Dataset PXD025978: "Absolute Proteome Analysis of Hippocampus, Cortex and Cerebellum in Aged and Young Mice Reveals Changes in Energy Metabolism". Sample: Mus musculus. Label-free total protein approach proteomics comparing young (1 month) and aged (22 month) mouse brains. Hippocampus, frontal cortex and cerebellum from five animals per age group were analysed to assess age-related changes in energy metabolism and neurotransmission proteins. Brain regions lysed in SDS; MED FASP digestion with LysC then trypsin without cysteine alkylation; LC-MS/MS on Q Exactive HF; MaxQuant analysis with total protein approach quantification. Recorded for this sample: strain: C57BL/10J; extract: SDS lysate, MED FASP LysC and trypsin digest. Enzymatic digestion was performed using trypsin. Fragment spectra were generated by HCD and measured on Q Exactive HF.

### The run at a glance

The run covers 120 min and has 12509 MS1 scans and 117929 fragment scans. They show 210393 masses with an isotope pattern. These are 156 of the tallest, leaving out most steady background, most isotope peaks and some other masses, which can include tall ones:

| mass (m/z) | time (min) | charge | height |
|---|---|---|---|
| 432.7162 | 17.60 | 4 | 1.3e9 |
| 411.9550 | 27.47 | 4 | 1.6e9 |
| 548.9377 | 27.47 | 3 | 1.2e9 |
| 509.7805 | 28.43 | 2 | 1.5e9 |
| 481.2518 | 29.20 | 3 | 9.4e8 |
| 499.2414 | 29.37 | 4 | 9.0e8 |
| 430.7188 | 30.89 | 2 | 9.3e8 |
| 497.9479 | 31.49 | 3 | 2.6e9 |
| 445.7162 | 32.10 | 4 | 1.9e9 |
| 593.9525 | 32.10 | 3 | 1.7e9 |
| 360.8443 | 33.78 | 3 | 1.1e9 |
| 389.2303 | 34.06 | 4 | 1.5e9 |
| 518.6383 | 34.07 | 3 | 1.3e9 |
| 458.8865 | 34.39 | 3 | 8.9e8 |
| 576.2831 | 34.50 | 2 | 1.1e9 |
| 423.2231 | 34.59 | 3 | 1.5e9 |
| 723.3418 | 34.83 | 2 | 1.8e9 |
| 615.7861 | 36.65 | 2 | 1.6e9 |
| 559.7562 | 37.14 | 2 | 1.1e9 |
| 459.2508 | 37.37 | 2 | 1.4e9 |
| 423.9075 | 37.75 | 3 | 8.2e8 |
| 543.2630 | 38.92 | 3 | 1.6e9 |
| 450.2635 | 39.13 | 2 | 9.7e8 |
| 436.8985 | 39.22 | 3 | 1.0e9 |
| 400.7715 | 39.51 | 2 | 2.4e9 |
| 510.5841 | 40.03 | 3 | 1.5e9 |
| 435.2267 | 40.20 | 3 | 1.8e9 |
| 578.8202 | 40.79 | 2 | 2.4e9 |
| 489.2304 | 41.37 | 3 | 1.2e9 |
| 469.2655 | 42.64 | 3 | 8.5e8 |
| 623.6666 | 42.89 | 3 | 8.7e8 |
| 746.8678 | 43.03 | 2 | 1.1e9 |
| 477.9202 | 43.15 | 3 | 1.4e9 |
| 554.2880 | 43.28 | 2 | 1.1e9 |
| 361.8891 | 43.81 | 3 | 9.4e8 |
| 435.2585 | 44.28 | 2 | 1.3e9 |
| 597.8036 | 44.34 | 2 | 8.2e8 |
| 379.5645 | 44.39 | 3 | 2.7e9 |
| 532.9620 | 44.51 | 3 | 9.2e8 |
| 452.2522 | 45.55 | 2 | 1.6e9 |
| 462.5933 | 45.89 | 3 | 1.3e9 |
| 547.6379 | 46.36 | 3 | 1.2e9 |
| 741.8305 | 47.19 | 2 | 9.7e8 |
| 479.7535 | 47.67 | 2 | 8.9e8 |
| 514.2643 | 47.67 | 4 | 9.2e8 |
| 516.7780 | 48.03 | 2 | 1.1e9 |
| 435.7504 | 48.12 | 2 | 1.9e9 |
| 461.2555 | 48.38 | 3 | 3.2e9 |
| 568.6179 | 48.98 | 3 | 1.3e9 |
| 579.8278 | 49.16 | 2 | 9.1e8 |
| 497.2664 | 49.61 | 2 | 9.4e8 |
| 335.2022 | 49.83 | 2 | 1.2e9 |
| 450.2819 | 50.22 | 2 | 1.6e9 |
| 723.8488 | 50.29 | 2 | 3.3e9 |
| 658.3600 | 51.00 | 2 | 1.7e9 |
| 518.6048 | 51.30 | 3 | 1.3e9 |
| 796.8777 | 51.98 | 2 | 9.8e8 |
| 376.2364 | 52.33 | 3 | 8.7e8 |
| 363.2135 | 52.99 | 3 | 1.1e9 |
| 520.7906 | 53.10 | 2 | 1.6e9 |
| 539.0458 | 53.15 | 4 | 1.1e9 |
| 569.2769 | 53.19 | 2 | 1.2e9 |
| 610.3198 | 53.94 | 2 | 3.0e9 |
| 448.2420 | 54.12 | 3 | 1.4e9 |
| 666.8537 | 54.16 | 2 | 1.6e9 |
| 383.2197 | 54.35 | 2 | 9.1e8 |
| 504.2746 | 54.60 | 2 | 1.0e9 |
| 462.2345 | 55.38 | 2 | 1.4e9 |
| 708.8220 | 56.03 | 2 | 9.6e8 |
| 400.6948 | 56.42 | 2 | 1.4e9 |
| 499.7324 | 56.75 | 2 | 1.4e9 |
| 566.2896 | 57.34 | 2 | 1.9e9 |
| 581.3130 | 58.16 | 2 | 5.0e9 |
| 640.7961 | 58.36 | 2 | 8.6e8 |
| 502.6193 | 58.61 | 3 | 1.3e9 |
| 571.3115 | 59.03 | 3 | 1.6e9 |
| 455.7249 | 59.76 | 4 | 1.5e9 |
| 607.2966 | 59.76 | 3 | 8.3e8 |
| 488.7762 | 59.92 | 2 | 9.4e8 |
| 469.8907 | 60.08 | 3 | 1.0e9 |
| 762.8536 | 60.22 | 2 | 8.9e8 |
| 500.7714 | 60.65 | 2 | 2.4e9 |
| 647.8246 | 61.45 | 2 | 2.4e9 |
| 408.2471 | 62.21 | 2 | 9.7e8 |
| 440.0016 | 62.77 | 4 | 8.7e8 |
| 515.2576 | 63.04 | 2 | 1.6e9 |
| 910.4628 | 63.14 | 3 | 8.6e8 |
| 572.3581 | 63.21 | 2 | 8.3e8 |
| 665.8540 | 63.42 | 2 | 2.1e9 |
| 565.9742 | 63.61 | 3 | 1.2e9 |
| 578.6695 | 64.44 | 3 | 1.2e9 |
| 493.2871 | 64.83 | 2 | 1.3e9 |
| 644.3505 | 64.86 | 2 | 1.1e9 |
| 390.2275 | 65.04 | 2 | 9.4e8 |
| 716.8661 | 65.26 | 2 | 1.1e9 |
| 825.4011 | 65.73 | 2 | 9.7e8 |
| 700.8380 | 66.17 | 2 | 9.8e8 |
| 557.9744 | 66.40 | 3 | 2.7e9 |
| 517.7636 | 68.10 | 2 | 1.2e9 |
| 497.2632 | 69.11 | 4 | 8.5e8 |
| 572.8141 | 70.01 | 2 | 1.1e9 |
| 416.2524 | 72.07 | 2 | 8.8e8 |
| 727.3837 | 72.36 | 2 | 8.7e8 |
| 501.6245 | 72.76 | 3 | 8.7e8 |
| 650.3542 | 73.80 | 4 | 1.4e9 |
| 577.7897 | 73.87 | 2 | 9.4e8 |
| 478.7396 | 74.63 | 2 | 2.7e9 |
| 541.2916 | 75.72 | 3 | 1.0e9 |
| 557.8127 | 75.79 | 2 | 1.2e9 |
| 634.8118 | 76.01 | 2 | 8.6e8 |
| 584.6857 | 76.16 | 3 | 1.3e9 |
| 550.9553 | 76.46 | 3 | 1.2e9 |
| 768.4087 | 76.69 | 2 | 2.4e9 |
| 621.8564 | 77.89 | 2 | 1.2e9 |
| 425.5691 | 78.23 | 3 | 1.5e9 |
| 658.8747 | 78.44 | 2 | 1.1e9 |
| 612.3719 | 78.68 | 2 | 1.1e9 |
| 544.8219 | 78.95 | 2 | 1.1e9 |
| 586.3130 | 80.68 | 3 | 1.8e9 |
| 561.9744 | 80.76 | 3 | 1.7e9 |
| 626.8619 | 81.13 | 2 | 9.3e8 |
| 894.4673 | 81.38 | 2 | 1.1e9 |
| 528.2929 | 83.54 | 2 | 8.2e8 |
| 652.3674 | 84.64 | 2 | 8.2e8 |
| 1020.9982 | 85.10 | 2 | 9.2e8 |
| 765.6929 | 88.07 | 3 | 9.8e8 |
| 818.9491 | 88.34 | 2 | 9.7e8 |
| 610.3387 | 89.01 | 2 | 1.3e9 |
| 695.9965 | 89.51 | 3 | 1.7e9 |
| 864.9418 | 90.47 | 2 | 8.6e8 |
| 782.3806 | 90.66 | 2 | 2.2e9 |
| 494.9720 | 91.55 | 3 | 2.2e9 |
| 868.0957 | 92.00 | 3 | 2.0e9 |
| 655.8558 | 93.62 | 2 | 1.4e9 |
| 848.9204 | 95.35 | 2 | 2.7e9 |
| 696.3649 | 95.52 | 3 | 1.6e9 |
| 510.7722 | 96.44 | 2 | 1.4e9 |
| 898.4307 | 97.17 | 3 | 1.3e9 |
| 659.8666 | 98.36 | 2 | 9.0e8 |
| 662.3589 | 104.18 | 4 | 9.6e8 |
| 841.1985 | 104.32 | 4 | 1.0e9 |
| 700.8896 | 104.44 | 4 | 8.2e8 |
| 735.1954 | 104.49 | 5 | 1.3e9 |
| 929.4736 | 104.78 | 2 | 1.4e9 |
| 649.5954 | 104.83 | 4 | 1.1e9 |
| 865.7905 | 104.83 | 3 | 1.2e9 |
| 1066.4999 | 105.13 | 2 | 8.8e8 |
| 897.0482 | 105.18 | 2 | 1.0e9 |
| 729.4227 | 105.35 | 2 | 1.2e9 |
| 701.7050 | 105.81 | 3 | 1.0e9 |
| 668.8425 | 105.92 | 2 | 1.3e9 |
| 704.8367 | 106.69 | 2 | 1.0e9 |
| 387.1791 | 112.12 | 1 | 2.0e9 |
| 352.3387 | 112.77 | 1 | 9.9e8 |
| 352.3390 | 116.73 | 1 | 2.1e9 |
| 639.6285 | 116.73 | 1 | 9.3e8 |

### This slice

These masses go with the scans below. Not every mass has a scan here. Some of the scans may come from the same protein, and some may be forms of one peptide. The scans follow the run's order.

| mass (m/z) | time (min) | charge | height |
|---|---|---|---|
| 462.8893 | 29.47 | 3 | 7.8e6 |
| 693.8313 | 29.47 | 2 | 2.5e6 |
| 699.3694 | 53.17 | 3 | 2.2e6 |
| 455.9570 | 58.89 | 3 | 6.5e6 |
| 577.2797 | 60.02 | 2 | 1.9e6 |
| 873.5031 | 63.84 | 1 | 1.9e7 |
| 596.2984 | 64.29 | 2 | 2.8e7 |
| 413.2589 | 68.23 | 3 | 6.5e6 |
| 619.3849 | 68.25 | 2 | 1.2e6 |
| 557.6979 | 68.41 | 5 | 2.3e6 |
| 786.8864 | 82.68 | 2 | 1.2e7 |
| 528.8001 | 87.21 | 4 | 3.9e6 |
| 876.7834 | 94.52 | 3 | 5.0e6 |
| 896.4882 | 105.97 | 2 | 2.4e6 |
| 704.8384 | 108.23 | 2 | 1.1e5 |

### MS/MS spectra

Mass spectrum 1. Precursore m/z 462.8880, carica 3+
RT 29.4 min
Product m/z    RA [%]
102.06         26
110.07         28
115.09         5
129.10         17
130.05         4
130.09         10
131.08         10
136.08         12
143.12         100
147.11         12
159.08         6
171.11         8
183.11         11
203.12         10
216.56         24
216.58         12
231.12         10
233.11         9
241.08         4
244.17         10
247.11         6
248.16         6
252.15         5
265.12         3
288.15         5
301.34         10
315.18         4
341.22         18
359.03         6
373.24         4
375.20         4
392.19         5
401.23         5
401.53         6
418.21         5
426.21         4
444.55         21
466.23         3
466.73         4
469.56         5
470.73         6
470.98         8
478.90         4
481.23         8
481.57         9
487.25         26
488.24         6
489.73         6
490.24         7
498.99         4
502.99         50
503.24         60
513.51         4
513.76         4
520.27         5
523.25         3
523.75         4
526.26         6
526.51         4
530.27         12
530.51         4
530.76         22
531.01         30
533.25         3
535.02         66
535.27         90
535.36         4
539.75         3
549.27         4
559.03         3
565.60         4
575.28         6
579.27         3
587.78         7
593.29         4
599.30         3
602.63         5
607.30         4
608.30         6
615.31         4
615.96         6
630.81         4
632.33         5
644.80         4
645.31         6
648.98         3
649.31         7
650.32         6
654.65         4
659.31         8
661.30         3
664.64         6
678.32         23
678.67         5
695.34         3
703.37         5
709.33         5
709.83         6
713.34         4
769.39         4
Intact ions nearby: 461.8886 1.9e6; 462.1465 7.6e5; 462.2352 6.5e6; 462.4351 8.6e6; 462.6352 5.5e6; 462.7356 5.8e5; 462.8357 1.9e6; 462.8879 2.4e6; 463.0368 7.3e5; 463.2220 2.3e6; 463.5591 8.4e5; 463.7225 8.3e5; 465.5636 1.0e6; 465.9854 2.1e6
Peak annotations: 147.11: y1 +K, 244.17: y2 +P, 341.22: y3 +P, 171.11: y3++, 599.30: y5 +EE, 288.15: b2 +RM, 401.23: b3 +L, 530.27: b4 +E, 659.31: b5 +E, 129.10: y1-H2O, 130.09: y1-NH3, 373.24: a3, 102.06: imm E
Top hit: RMLEEEEEPPK
ID confidence: 0.90
Also possible: none close
Source protein: Histamine N-methyltransferase (Hnmt, Q91VF2)

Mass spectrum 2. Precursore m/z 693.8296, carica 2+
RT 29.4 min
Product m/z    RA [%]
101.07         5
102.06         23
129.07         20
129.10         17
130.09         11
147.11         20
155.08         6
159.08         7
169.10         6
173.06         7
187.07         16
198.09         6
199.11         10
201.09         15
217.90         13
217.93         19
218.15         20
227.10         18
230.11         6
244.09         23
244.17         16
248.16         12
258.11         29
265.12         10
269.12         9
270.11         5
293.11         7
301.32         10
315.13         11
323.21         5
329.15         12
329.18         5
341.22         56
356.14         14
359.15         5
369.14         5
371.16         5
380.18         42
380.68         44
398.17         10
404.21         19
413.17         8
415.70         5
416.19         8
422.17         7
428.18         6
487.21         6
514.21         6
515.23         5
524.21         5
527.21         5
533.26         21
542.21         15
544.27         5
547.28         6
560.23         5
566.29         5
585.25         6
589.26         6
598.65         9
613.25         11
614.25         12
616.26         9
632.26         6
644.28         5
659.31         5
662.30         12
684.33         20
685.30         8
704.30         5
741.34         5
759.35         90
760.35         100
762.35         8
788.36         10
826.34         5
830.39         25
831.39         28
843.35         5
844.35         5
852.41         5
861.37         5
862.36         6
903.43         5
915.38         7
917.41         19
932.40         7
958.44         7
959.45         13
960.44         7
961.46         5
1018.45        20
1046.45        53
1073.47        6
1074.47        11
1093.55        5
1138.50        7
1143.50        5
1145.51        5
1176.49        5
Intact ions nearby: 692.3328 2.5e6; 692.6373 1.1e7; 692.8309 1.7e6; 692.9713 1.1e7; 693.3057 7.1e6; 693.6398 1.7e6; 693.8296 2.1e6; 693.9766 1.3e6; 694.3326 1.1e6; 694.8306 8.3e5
Same neutral mass as scan 1, at another charge and at about the same time. Shared peaks include scan 1's b5, y1, y2 and y3.
Peak annotations: 147.11: y1 +K, 244.17: y2 +P, 341.22: y3 +P, 659.31: b5, 788.36: b6 +E, 917.41: b7 +E, 1046.45: b8 +E, 1143.50: b9 +P, 129.10: y1-H2O, 130.09: y1-NH3, 323.21: y3-H2O, 1018.45: a8, 102.06: imm E
Top hit: RMLEEEEEPPK
ID confidence: 0.90
Also possible: none close
Source protein: Histamine N-methyltransferase (Hnmt, Q91VF2)
Probable co-eluting peptide: AGEASAESTGAADGAAPEEGEAK [z=3] - 129.07: b2, 218.15: y2, 258.11: b3, 329.15: b4, 404.21: y4, 487.21: b6, 533.26: y5, 616.26: b7, 662.30: y6, 759.35: y7, 830.39: y8, 932.40: b11, 958.44: y10, 1073.47: y11

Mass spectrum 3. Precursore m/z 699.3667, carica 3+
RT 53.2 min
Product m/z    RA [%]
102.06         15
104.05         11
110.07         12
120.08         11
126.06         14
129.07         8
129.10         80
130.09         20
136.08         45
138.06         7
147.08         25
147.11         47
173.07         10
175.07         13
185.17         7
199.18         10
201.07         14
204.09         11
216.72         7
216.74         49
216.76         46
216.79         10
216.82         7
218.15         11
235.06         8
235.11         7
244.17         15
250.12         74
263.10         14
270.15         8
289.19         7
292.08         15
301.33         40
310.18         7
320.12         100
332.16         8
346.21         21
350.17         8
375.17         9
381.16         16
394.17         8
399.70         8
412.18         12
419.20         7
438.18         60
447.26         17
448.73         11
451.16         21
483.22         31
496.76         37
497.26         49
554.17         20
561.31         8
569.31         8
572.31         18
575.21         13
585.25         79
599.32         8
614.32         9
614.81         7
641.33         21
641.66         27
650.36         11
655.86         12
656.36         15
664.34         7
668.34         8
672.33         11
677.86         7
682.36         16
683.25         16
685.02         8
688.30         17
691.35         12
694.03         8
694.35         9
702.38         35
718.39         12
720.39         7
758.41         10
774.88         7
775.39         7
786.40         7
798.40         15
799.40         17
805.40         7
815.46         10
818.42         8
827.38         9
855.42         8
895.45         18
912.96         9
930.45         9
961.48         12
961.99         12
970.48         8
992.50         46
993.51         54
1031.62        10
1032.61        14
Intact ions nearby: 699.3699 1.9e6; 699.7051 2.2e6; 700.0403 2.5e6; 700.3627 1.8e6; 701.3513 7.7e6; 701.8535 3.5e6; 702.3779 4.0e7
Peak annotations: no assignments
Top hit: unidentified

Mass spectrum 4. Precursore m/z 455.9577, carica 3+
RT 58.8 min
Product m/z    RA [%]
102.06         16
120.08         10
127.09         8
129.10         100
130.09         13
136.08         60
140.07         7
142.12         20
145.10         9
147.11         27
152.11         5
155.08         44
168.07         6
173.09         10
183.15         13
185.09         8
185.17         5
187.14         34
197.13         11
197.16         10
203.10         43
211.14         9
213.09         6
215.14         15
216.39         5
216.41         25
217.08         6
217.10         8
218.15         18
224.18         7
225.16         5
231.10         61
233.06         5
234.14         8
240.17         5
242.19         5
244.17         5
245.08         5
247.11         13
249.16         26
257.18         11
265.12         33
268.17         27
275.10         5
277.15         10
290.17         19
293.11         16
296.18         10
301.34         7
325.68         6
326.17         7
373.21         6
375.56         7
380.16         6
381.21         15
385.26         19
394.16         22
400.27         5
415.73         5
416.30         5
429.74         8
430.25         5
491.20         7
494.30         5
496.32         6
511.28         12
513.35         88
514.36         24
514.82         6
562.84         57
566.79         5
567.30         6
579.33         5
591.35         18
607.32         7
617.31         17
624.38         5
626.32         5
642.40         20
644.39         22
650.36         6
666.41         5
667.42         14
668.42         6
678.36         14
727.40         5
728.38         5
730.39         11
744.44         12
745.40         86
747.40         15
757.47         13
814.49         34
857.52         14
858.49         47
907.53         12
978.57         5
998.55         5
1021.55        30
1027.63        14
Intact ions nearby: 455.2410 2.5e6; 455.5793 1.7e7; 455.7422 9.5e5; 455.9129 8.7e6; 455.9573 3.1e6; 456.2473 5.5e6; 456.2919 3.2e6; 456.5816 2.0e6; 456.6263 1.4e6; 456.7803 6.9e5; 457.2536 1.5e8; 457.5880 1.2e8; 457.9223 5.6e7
Peak annotations: 147.11: y1 +K, 218.15: y2 +A, 744.44: y7, 857.52: y8 +I, 1027.63: y10 +GI, 562.84: y11++ +P, 375.56: y11+++, 242.19: b2 +KL, 129.10: y1-H2O, 130.09: y1-NH3, 224.18: b2-H2O, 225.16: b2-NH3, 102.06: imm E
Top hit: KLPGIIARIGEAK
ID confidence: 0.90
Also possible: none close
Source protein: Histamine N-methyltransferase (Hnmt, Q91VF2)
Probable co-eluting peptide: ITEYLCEPLRK [z=3] - 215.14: b2, 416.30: y3, 513.35: y4, 642.40: y5, 745.40: y6, 858.49: y7, 1021.55: y8

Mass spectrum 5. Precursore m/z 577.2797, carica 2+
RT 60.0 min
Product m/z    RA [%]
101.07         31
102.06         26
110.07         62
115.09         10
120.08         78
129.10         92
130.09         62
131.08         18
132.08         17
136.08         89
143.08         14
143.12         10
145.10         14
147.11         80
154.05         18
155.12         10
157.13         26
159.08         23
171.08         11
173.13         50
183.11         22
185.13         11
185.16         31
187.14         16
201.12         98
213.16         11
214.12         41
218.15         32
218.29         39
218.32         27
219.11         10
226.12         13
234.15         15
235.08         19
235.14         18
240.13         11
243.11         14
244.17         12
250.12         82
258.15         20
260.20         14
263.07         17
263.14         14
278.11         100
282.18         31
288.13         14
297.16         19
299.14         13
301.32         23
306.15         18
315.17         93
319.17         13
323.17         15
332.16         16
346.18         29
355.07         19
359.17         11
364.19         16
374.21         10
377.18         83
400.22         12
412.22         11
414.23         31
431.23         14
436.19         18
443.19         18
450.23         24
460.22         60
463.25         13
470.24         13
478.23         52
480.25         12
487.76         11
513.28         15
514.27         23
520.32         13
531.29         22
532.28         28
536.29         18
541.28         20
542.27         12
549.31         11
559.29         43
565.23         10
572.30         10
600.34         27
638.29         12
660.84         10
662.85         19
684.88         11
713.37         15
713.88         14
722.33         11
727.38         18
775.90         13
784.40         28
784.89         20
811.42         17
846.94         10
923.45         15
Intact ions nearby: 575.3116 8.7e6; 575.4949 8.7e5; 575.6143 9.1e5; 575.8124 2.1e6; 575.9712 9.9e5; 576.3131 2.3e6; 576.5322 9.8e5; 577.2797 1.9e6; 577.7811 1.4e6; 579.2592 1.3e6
Peak annotations: no assignments
Top hit: unidentified

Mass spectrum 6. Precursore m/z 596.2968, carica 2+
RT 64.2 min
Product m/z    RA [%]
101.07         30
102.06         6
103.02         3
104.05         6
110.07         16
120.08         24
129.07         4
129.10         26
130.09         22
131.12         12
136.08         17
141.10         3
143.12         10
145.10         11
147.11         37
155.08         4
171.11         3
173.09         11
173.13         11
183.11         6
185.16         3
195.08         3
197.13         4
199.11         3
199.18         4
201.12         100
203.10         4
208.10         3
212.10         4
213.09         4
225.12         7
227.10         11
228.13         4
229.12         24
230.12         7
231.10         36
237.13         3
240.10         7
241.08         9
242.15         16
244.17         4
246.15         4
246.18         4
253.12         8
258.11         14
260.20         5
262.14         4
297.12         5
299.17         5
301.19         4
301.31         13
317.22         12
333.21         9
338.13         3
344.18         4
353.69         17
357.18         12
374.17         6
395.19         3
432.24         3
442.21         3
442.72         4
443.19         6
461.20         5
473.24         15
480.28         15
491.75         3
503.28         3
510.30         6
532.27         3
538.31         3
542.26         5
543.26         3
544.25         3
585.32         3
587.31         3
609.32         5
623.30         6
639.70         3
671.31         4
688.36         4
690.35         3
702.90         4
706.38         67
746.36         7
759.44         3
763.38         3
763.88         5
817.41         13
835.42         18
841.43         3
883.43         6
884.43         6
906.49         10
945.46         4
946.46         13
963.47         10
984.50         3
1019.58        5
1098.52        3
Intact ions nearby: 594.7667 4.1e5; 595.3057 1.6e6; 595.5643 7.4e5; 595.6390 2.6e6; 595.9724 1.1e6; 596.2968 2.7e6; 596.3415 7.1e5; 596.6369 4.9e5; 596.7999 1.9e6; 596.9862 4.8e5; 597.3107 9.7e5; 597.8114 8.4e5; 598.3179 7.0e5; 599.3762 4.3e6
Peak annotations: 147.11: y1 +K, 246.18: y2 +V, 333.21: y3 +S, 480.28: y4 +F, 609.32: y5 +E, 706.38: y6 +P, 353.69: y6++, 835.42: y7 +E, 963.47: y8 +Q, 229.12: b2 +DL, 357.18: b3 +Q, 129.10: y1-H2O, 130.09: y1-NH3, 817.41: y7-H2O, 945.46: y8-H2O, 946.46: y8-NH3, 473.24: y8-H2O++, 201.12: a2, 199.11: int EP-CO, 227.10: int EP, 230.12: int QE-CO, 240.10: int QE-H2O, 242.15: int LQ, 258.11: int QE, 374.17: int PEF, 461.20: int PEFS, 101.07: imm Q, 102.06: imm E, 120.08: imm F
Top hit: DLQEPEFSVK
ID confidence: 0.99
Also possible: none close
Source protein: Histamine N-methyltransferase (Hnmt, Q91VF2)

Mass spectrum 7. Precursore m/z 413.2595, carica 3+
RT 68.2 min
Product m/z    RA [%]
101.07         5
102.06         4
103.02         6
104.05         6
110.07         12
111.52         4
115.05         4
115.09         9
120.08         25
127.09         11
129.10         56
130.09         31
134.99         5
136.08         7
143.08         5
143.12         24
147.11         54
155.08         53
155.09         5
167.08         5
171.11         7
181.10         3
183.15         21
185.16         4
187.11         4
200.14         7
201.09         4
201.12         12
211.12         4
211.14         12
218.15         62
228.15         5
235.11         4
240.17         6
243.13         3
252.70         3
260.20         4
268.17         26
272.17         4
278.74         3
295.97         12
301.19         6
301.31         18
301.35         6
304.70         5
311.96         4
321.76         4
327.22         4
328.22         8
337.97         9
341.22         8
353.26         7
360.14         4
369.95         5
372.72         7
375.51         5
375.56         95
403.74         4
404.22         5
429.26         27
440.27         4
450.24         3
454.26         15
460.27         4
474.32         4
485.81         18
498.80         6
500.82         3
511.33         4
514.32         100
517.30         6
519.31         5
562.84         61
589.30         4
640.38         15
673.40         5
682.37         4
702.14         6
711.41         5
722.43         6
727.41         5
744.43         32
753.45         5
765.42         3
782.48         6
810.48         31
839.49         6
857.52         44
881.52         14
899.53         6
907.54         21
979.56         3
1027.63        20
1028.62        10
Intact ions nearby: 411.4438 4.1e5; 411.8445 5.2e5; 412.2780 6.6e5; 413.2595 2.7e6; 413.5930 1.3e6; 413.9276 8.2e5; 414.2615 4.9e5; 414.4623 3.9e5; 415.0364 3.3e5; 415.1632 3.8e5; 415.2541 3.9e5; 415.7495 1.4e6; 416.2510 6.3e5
Against scan 4, the neutral mass is about 128.09 Da lighter. Recurring here: that scan's y1, y2, y7, y8, y10, y11++ and y11+++.
Peak annotations: 147.11: y1 +K, 218.15: y2 +A, 404.22: y4 +GE, 517.30: y5 +I, 673.40: y6 +R, 744.43: y7 +A, 372.72: y7++, 857.52: y8 +I, 429.26: y8++, 485.81: y9++ +I, 1027.63: y10 +G, 514.32: y10++, 562.84: y11++ +P, 375.56: y11+++, 211.14: b2 +LP, 268.17: b3 +G, 129.10: y1-H2O, 130.09: y1-NH3, 200.14: y2-H2O, 201.12: y2-NH3, 727.41: y7-NH3, 183.15: a2, 240.17: a3, 127.09: int PG-CO, 143.12: int GI-CO, 155.08: int PG, 171.11: int GI, 201.09: int EA, 228.15: int AR, 327.22: int RIG, 102.06: imm E
Top hit: LPGIIARIGEAK
ID confidence: 0.99
Also possible: none close
Source protein: Histamine N-methyltransferase (Hnmt, Q91VF2)

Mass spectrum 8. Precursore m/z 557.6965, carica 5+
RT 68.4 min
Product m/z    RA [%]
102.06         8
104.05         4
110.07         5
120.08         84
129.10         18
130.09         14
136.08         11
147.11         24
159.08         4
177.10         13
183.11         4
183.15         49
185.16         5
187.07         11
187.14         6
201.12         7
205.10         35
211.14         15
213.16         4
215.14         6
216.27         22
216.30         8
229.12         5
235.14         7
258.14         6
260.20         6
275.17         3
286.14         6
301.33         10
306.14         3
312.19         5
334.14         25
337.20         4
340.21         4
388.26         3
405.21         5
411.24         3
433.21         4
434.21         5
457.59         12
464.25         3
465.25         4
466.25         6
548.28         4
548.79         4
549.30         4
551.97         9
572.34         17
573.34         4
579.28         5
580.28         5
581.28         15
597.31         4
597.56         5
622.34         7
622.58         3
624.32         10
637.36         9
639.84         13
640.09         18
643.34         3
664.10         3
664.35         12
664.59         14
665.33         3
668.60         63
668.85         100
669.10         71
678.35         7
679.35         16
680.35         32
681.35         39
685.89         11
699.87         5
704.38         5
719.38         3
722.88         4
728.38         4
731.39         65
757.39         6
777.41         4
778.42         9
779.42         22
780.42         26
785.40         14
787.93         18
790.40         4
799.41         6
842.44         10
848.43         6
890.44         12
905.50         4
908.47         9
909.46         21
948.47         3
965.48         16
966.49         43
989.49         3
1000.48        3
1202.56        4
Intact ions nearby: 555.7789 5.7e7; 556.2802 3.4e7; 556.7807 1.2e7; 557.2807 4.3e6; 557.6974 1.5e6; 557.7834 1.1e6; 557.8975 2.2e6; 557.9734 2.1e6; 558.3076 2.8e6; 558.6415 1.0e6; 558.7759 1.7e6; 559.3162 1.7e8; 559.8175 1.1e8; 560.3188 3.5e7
Peak annotations: 147.11: y1 +K, 260.20: y2 +L, 388.26: y4 +AG, 842.44: b9, 129.10: y1-H2O, 130.09: y1-NH3, 681.35: b7-NH3, 102.06: imm E, 110.07: imm H, 120.08: imm F
Top hit: KSPASLNSGFLHLCQAEPFQLQAGLK
ID confidence: 0.45
Also possible: none close
Source protein: Uncharacterized protein (Grip2, Q3UYP0), if the peptide is right

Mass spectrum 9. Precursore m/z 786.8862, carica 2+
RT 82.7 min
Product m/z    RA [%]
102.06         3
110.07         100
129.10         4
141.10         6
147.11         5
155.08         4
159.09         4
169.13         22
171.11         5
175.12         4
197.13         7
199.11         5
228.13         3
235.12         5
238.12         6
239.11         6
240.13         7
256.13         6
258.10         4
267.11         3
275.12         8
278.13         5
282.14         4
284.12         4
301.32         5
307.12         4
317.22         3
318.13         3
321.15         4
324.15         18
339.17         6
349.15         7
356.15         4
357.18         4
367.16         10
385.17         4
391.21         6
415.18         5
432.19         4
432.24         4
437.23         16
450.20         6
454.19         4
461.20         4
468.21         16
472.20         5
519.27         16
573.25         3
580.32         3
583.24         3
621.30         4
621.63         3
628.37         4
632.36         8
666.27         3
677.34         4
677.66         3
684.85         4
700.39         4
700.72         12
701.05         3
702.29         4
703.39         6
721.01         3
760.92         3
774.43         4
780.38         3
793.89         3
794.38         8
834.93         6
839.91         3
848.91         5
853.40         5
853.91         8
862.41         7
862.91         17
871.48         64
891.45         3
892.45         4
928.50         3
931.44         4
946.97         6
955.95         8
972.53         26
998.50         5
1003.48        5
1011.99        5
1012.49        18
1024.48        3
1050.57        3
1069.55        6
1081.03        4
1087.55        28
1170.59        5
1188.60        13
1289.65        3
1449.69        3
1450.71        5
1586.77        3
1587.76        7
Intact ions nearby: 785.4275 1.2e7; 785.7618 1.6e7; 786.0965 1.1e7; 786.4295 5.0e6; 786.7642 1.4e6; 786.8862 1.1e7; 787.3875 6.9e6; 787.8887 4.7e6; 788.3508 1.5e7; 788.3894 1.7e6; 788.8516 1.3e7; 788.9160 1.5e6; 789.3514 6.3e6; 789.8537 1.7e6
Peak annotations: 175.12: y1 +R, 278.13: y2 +C, 391.21: y3 +I, 519.27: y4 +Q, 632.36: y5 +I, 703.39: y6 +A, 774.43: y7 +A, 871.48: y8 +P, 972.53: y9 +T, 1087.55: y10 +D, 1188.60: y11 +T, 1289.65: y12 +T, 284.12: b3 +[Acetyl]-SGP, 385.17: b4 +T, 702.29: b7 +TDT, 1069.55: y10-H2O, 1170.59: y11-H2O, 684.85: y13-H2O++, 367.16: b4-H2O, 468.21: b5-H2O, 583.24: b6-H2O, 102.06: a1, 256.13: a3, 240.13: int PAA, 318.13: int TTD, 415.18: int PTTD
Top hit: [Acetyl]-SGPTTDTPAAIQICR
ID confidence: 0.99
Also possible: none close
Source protein: Isoform A of Cytosolic acyl coenzyme A thioester hydrolase (Acot7, Q91V12-2) (or a close relative)

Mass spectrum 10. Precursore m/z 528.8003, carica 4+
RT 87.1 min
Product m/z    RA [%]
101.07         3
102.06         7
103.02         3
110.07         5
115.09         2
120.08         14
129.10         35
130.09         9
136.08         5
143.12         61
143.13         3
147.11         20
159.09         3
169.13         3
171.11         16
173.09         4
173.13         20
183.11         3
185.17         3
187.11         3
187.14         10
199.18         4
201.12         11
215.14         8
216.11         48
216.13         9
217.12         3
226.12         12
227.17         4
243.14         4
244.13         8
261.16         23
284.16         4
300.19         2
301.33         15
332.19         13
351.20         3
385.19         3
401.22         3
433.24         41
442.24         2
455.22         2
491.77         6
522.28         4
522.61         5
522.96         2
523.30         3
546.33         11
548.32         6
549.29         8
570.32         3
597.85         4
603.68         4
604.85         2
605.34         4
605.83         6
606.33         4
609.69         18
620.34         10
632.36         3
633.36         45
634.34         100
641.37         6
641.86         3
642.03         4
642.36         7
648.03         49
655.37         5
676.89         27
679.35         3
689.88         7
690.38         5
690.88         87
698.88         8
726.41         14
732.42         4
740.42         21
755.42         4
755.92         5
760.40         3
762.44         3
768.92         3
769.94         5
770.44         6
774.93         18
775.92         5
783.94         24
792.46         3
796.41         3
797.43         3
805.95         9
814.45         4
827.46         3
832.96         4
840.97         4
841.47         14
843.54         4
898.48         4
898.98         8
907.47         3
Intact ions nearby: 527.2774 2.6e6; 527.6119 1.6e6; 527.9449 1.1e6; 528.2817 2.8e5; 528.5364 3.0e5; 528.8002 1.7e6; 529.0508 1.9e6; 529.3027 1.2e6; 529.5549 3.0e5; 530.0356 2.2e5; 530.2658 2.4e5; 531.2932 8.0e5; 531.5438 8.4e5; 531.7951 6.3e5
Peak annotations: 147.11: y1 +K, 261.16: y2 +N, 332.19: y3 +A, 433.24: y4 +T, 217.12: y4++, 546.33: y5 +I, 633.36: y6 +S, 732.42: y7 +V, 609.69: y17+++, 648.03: y18+++ +D, 171.11: b2 +GL, 634.34: b12++, 690.88: b13++ +L, 740.42: b14++ +V, 783.94: b15++ +S, 522.96: b15+++, 129.10: y1-H2O, 130.09: y1-NH3, 244.13: y2-NH3, 774.93: b15-H2O++, 143.12: a2, 173.09: int TA, 173.13: int SI-CO, 183.11: int SI-H2O, 187.11: int VS, 187.14: int IT-CO, 201.12: int SI, 215.14: int IT, 243.14: int LE, 102.06: imm E
Top hit: GLDGARAERVLELVSITANK
ID confidence: 0.99
Also possible: none close
Source protein: Serine hydroxymethyltransferase, mitochondrial (Shmt2, Q9CZN7)

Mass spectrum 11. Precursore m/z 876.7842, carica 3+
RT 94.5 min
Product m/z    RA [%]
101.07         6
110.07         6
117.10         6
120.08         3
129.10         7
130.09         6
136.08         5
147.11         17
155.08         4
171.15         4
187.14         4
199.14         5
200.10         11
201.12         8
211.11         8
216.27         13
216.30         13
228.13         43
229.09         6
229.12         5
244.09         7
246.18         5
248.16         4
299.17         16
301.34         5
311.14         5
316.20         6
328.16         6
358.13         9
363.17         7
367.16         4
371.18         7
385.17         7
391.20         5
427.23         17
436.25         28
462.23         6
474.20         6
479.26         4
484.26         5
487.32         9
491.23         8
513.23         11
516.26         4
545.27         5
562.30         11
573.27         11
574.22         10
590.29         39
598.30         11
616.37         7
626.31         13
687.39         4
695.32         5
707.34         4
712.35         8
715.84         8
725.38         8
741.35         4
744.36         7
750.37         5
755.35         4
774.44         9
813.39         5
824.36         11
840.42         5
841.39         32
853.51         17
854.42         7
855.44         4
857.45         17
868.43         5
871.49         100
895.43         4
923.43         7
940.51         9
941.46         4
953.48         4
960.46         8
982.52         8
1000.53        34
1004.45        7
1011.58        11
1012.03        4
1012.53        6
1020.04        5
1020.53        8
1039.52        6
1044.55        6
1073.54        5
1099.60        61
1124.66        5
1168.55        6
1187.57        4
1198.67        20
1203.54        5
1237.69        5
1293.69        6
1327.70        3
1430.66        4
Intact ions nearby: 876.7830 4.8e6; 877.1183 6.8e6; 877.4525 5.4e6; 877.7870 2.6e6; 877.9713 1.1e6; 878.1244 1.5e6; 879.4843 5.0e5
Peak annotations: 147.11: y1 +K, 246.18: y2 +V, 487.32: y4 +QI, 616.37: y5 +E, 774.44: y7 +SA, 871.49: y8 +P, 436.25: y8++, 1000.53: y9 +E, 1099.60: y10 +V, 1198.67: y11 +V, 1327.70: y12 +E, 1020.04: y19++, 228.13: b2 +VQ, 299.17: b3 +A, 427.23: b4 +Q, 590.29: b5 +Y, 857.45: b8 +PGI, 960.46: b9 +C, 1073.54: b10 +I, 1430.66: b13 +NNE, 129.10: y1-H2O, 130.09: y1-NH3, 982.52: y9-H2O, 211.11: b2-NH3, 573.27: b5-NH3, 840.42: b8-NH3, 562.30: a5, 155.08: int PG, 171.15: int VV-CO, 199.14: int VV, 200.10: int QA, 201.12: int EV-CO, 229.09: int NN, 229.12: int EV, 244.09: int NE, 328.16: int QAQ, 358.13: int NNE, 363.17: int AQY, 371.18: int PGIC, 385.17: int EPSA, 484.26: int PGICI, 491.23: int QAQY, 513.23: int PSAEQ, 598.30: int PGICIN, 626.31: int PSAEQI, 101.07: imm Q, 136.08: imm Y, 1020.53: y19++ isotope
Top hit: VQAQYPGICINNEVVEPSAEQIVK
ID confidence: 0.99
Also possible: none close
Source protein: Histamine N-methyltransferase (Hnmt, Q91VF2)

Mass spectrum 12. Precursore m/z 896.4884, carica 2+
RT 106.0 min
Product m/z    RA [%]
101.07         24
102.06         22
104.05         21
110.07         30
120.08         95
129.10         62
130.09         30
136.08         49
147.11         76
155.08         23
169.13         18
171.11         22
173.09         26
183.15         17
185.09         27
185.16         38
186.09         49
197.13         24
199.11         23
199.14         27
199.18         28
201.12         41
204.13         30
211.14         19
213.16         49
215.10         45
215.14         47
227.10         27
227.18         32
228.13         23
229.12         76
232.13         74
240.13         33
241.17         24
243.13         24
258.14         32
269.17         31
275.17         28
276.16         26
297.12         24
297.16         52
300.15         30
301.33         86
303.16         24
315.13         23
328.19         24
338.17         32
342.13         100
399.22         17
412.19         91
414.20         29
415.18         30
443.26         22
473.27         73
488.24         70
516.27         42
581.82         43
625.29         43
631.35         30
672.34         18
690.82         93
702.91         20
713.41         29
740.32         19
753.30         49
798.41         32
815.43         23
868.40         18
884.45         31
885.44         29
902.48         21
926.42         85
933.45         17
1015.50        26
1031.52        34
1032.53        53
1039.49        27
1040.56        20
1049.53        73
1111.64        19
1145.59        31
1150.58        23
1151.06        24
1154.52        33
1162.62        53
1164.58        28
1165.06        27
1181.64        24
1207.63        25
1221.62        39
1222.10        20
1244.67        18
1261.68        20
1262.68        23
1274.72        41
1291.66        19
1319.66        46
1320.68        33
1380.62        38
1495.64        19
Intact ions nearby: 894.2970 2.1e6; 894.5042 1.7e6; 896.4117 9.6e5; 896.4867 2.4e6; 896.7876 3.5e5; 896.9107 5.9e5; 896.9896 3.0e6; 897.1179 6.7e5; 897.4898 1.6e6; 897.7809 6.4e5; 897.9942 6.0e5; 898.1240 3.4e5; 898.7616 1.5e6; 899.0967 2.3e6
Peak annotations: 232.13: y2 +NV, 303.16: y3 +A, 213.16: b2 +VL, 815.43: b7, 902.48: b8 +S, 1049.53: b9 +F, 1162.62: b10 +I, 1261.68: b11 +V, 215.10: y2-NH3, 414.20: y4-H2O, 415.18: y4-NH3, 798.41: b7-NH3, 884.45: b8-H2O, 885.44: b8-NH3, 1031.52: b9-H2O, 1032.53: b9-NH3, 1145.59: b10-NH3, 1244.67: b11-NH3, 185.16: a2, 297.12: int EAN-H2O, 300.15: int VEA, 315.13: int EAN, 328.19: int VVE, 399.22: int VVEA, 102.06: imm E, 120.08: imm F, 1262.68: b11 isotope
Top hit: VLFNNNLSFIVVEANV
ID confidence: 0.99
Also possible: none close
Source protein: Histamine N-methyltransferase (Hnmt, Q91VF2)

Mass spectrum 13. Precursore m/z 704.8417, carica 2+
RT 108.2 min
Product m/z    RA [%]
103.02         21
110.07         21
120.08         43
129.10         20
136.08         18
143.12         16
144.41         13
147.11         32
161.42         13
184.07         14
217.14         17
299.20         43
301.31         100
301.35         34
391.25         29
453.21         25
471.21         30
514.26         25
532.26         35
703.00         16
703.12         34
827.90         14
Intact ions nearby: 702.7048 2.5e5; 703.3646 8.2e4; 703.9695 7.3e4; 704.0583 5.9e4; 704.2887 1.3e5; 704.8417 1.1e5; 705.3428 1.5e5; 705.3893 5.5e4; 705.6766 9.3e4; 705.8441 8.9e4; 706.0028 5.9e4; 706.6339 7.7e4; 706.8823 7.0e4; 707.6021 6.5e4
Peak annotations: no assignments
Top hit: no peptide assigned

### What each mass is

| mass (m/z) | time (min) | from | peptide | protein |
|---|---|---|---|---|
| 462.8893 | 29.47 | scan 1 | RMLEEEEEPPK | Hnmt |
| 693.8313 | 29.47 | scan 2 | RMLEEEEEPPK | Hnmt |
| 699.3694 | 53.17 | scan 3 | unassigned | - |
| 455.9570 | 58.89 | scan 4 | KLPGIIARIGEAK | Hnmt |
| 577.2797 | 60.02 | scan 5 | unassigned | - |
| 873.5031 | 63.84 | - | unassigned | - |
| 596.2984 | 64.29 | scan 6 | DLQEPEFSVK | Hnmt |
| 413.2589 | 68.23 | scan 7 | LPGIIARIGEAK | Hnmt |
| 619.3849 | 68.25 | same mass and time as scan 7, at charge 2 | LPGIIARIGEAK | Hnmt |
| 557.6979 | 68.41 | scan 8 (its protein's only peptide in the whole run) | KSPASLNSGFLHLCQAEPFQLQAGLK (only a guess) | Grip2, if the peptide is right (rests on one peptide) |
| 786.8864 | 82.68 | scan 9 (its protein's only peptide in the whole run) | [Acetyl]-SGPTTDTPAAIQICR | Acot7 (or a close relative) (rests on one peptide) |
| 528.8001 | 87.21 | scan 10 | GLDGARAERVLELVSITANK | Shmt2 |
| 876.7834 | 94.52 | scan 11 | VQAQYPGICINNEVVEPSAEQIVK | Hnmt |
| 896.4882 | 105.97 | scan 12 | VLFNNNLSFIVVEANV | Hnmt |
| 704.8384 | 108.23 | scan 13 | unassigned | - |

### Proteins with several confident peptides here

- Scans 1, 2, 4, 6, 7, 11 and 12: 6 peptides of Histamine N-methyltransferase (Hnmt, Q91VF2). These scans cover residues 39-51, 74-97, 126-136, 266-275 and 280-295 of its 295 residues.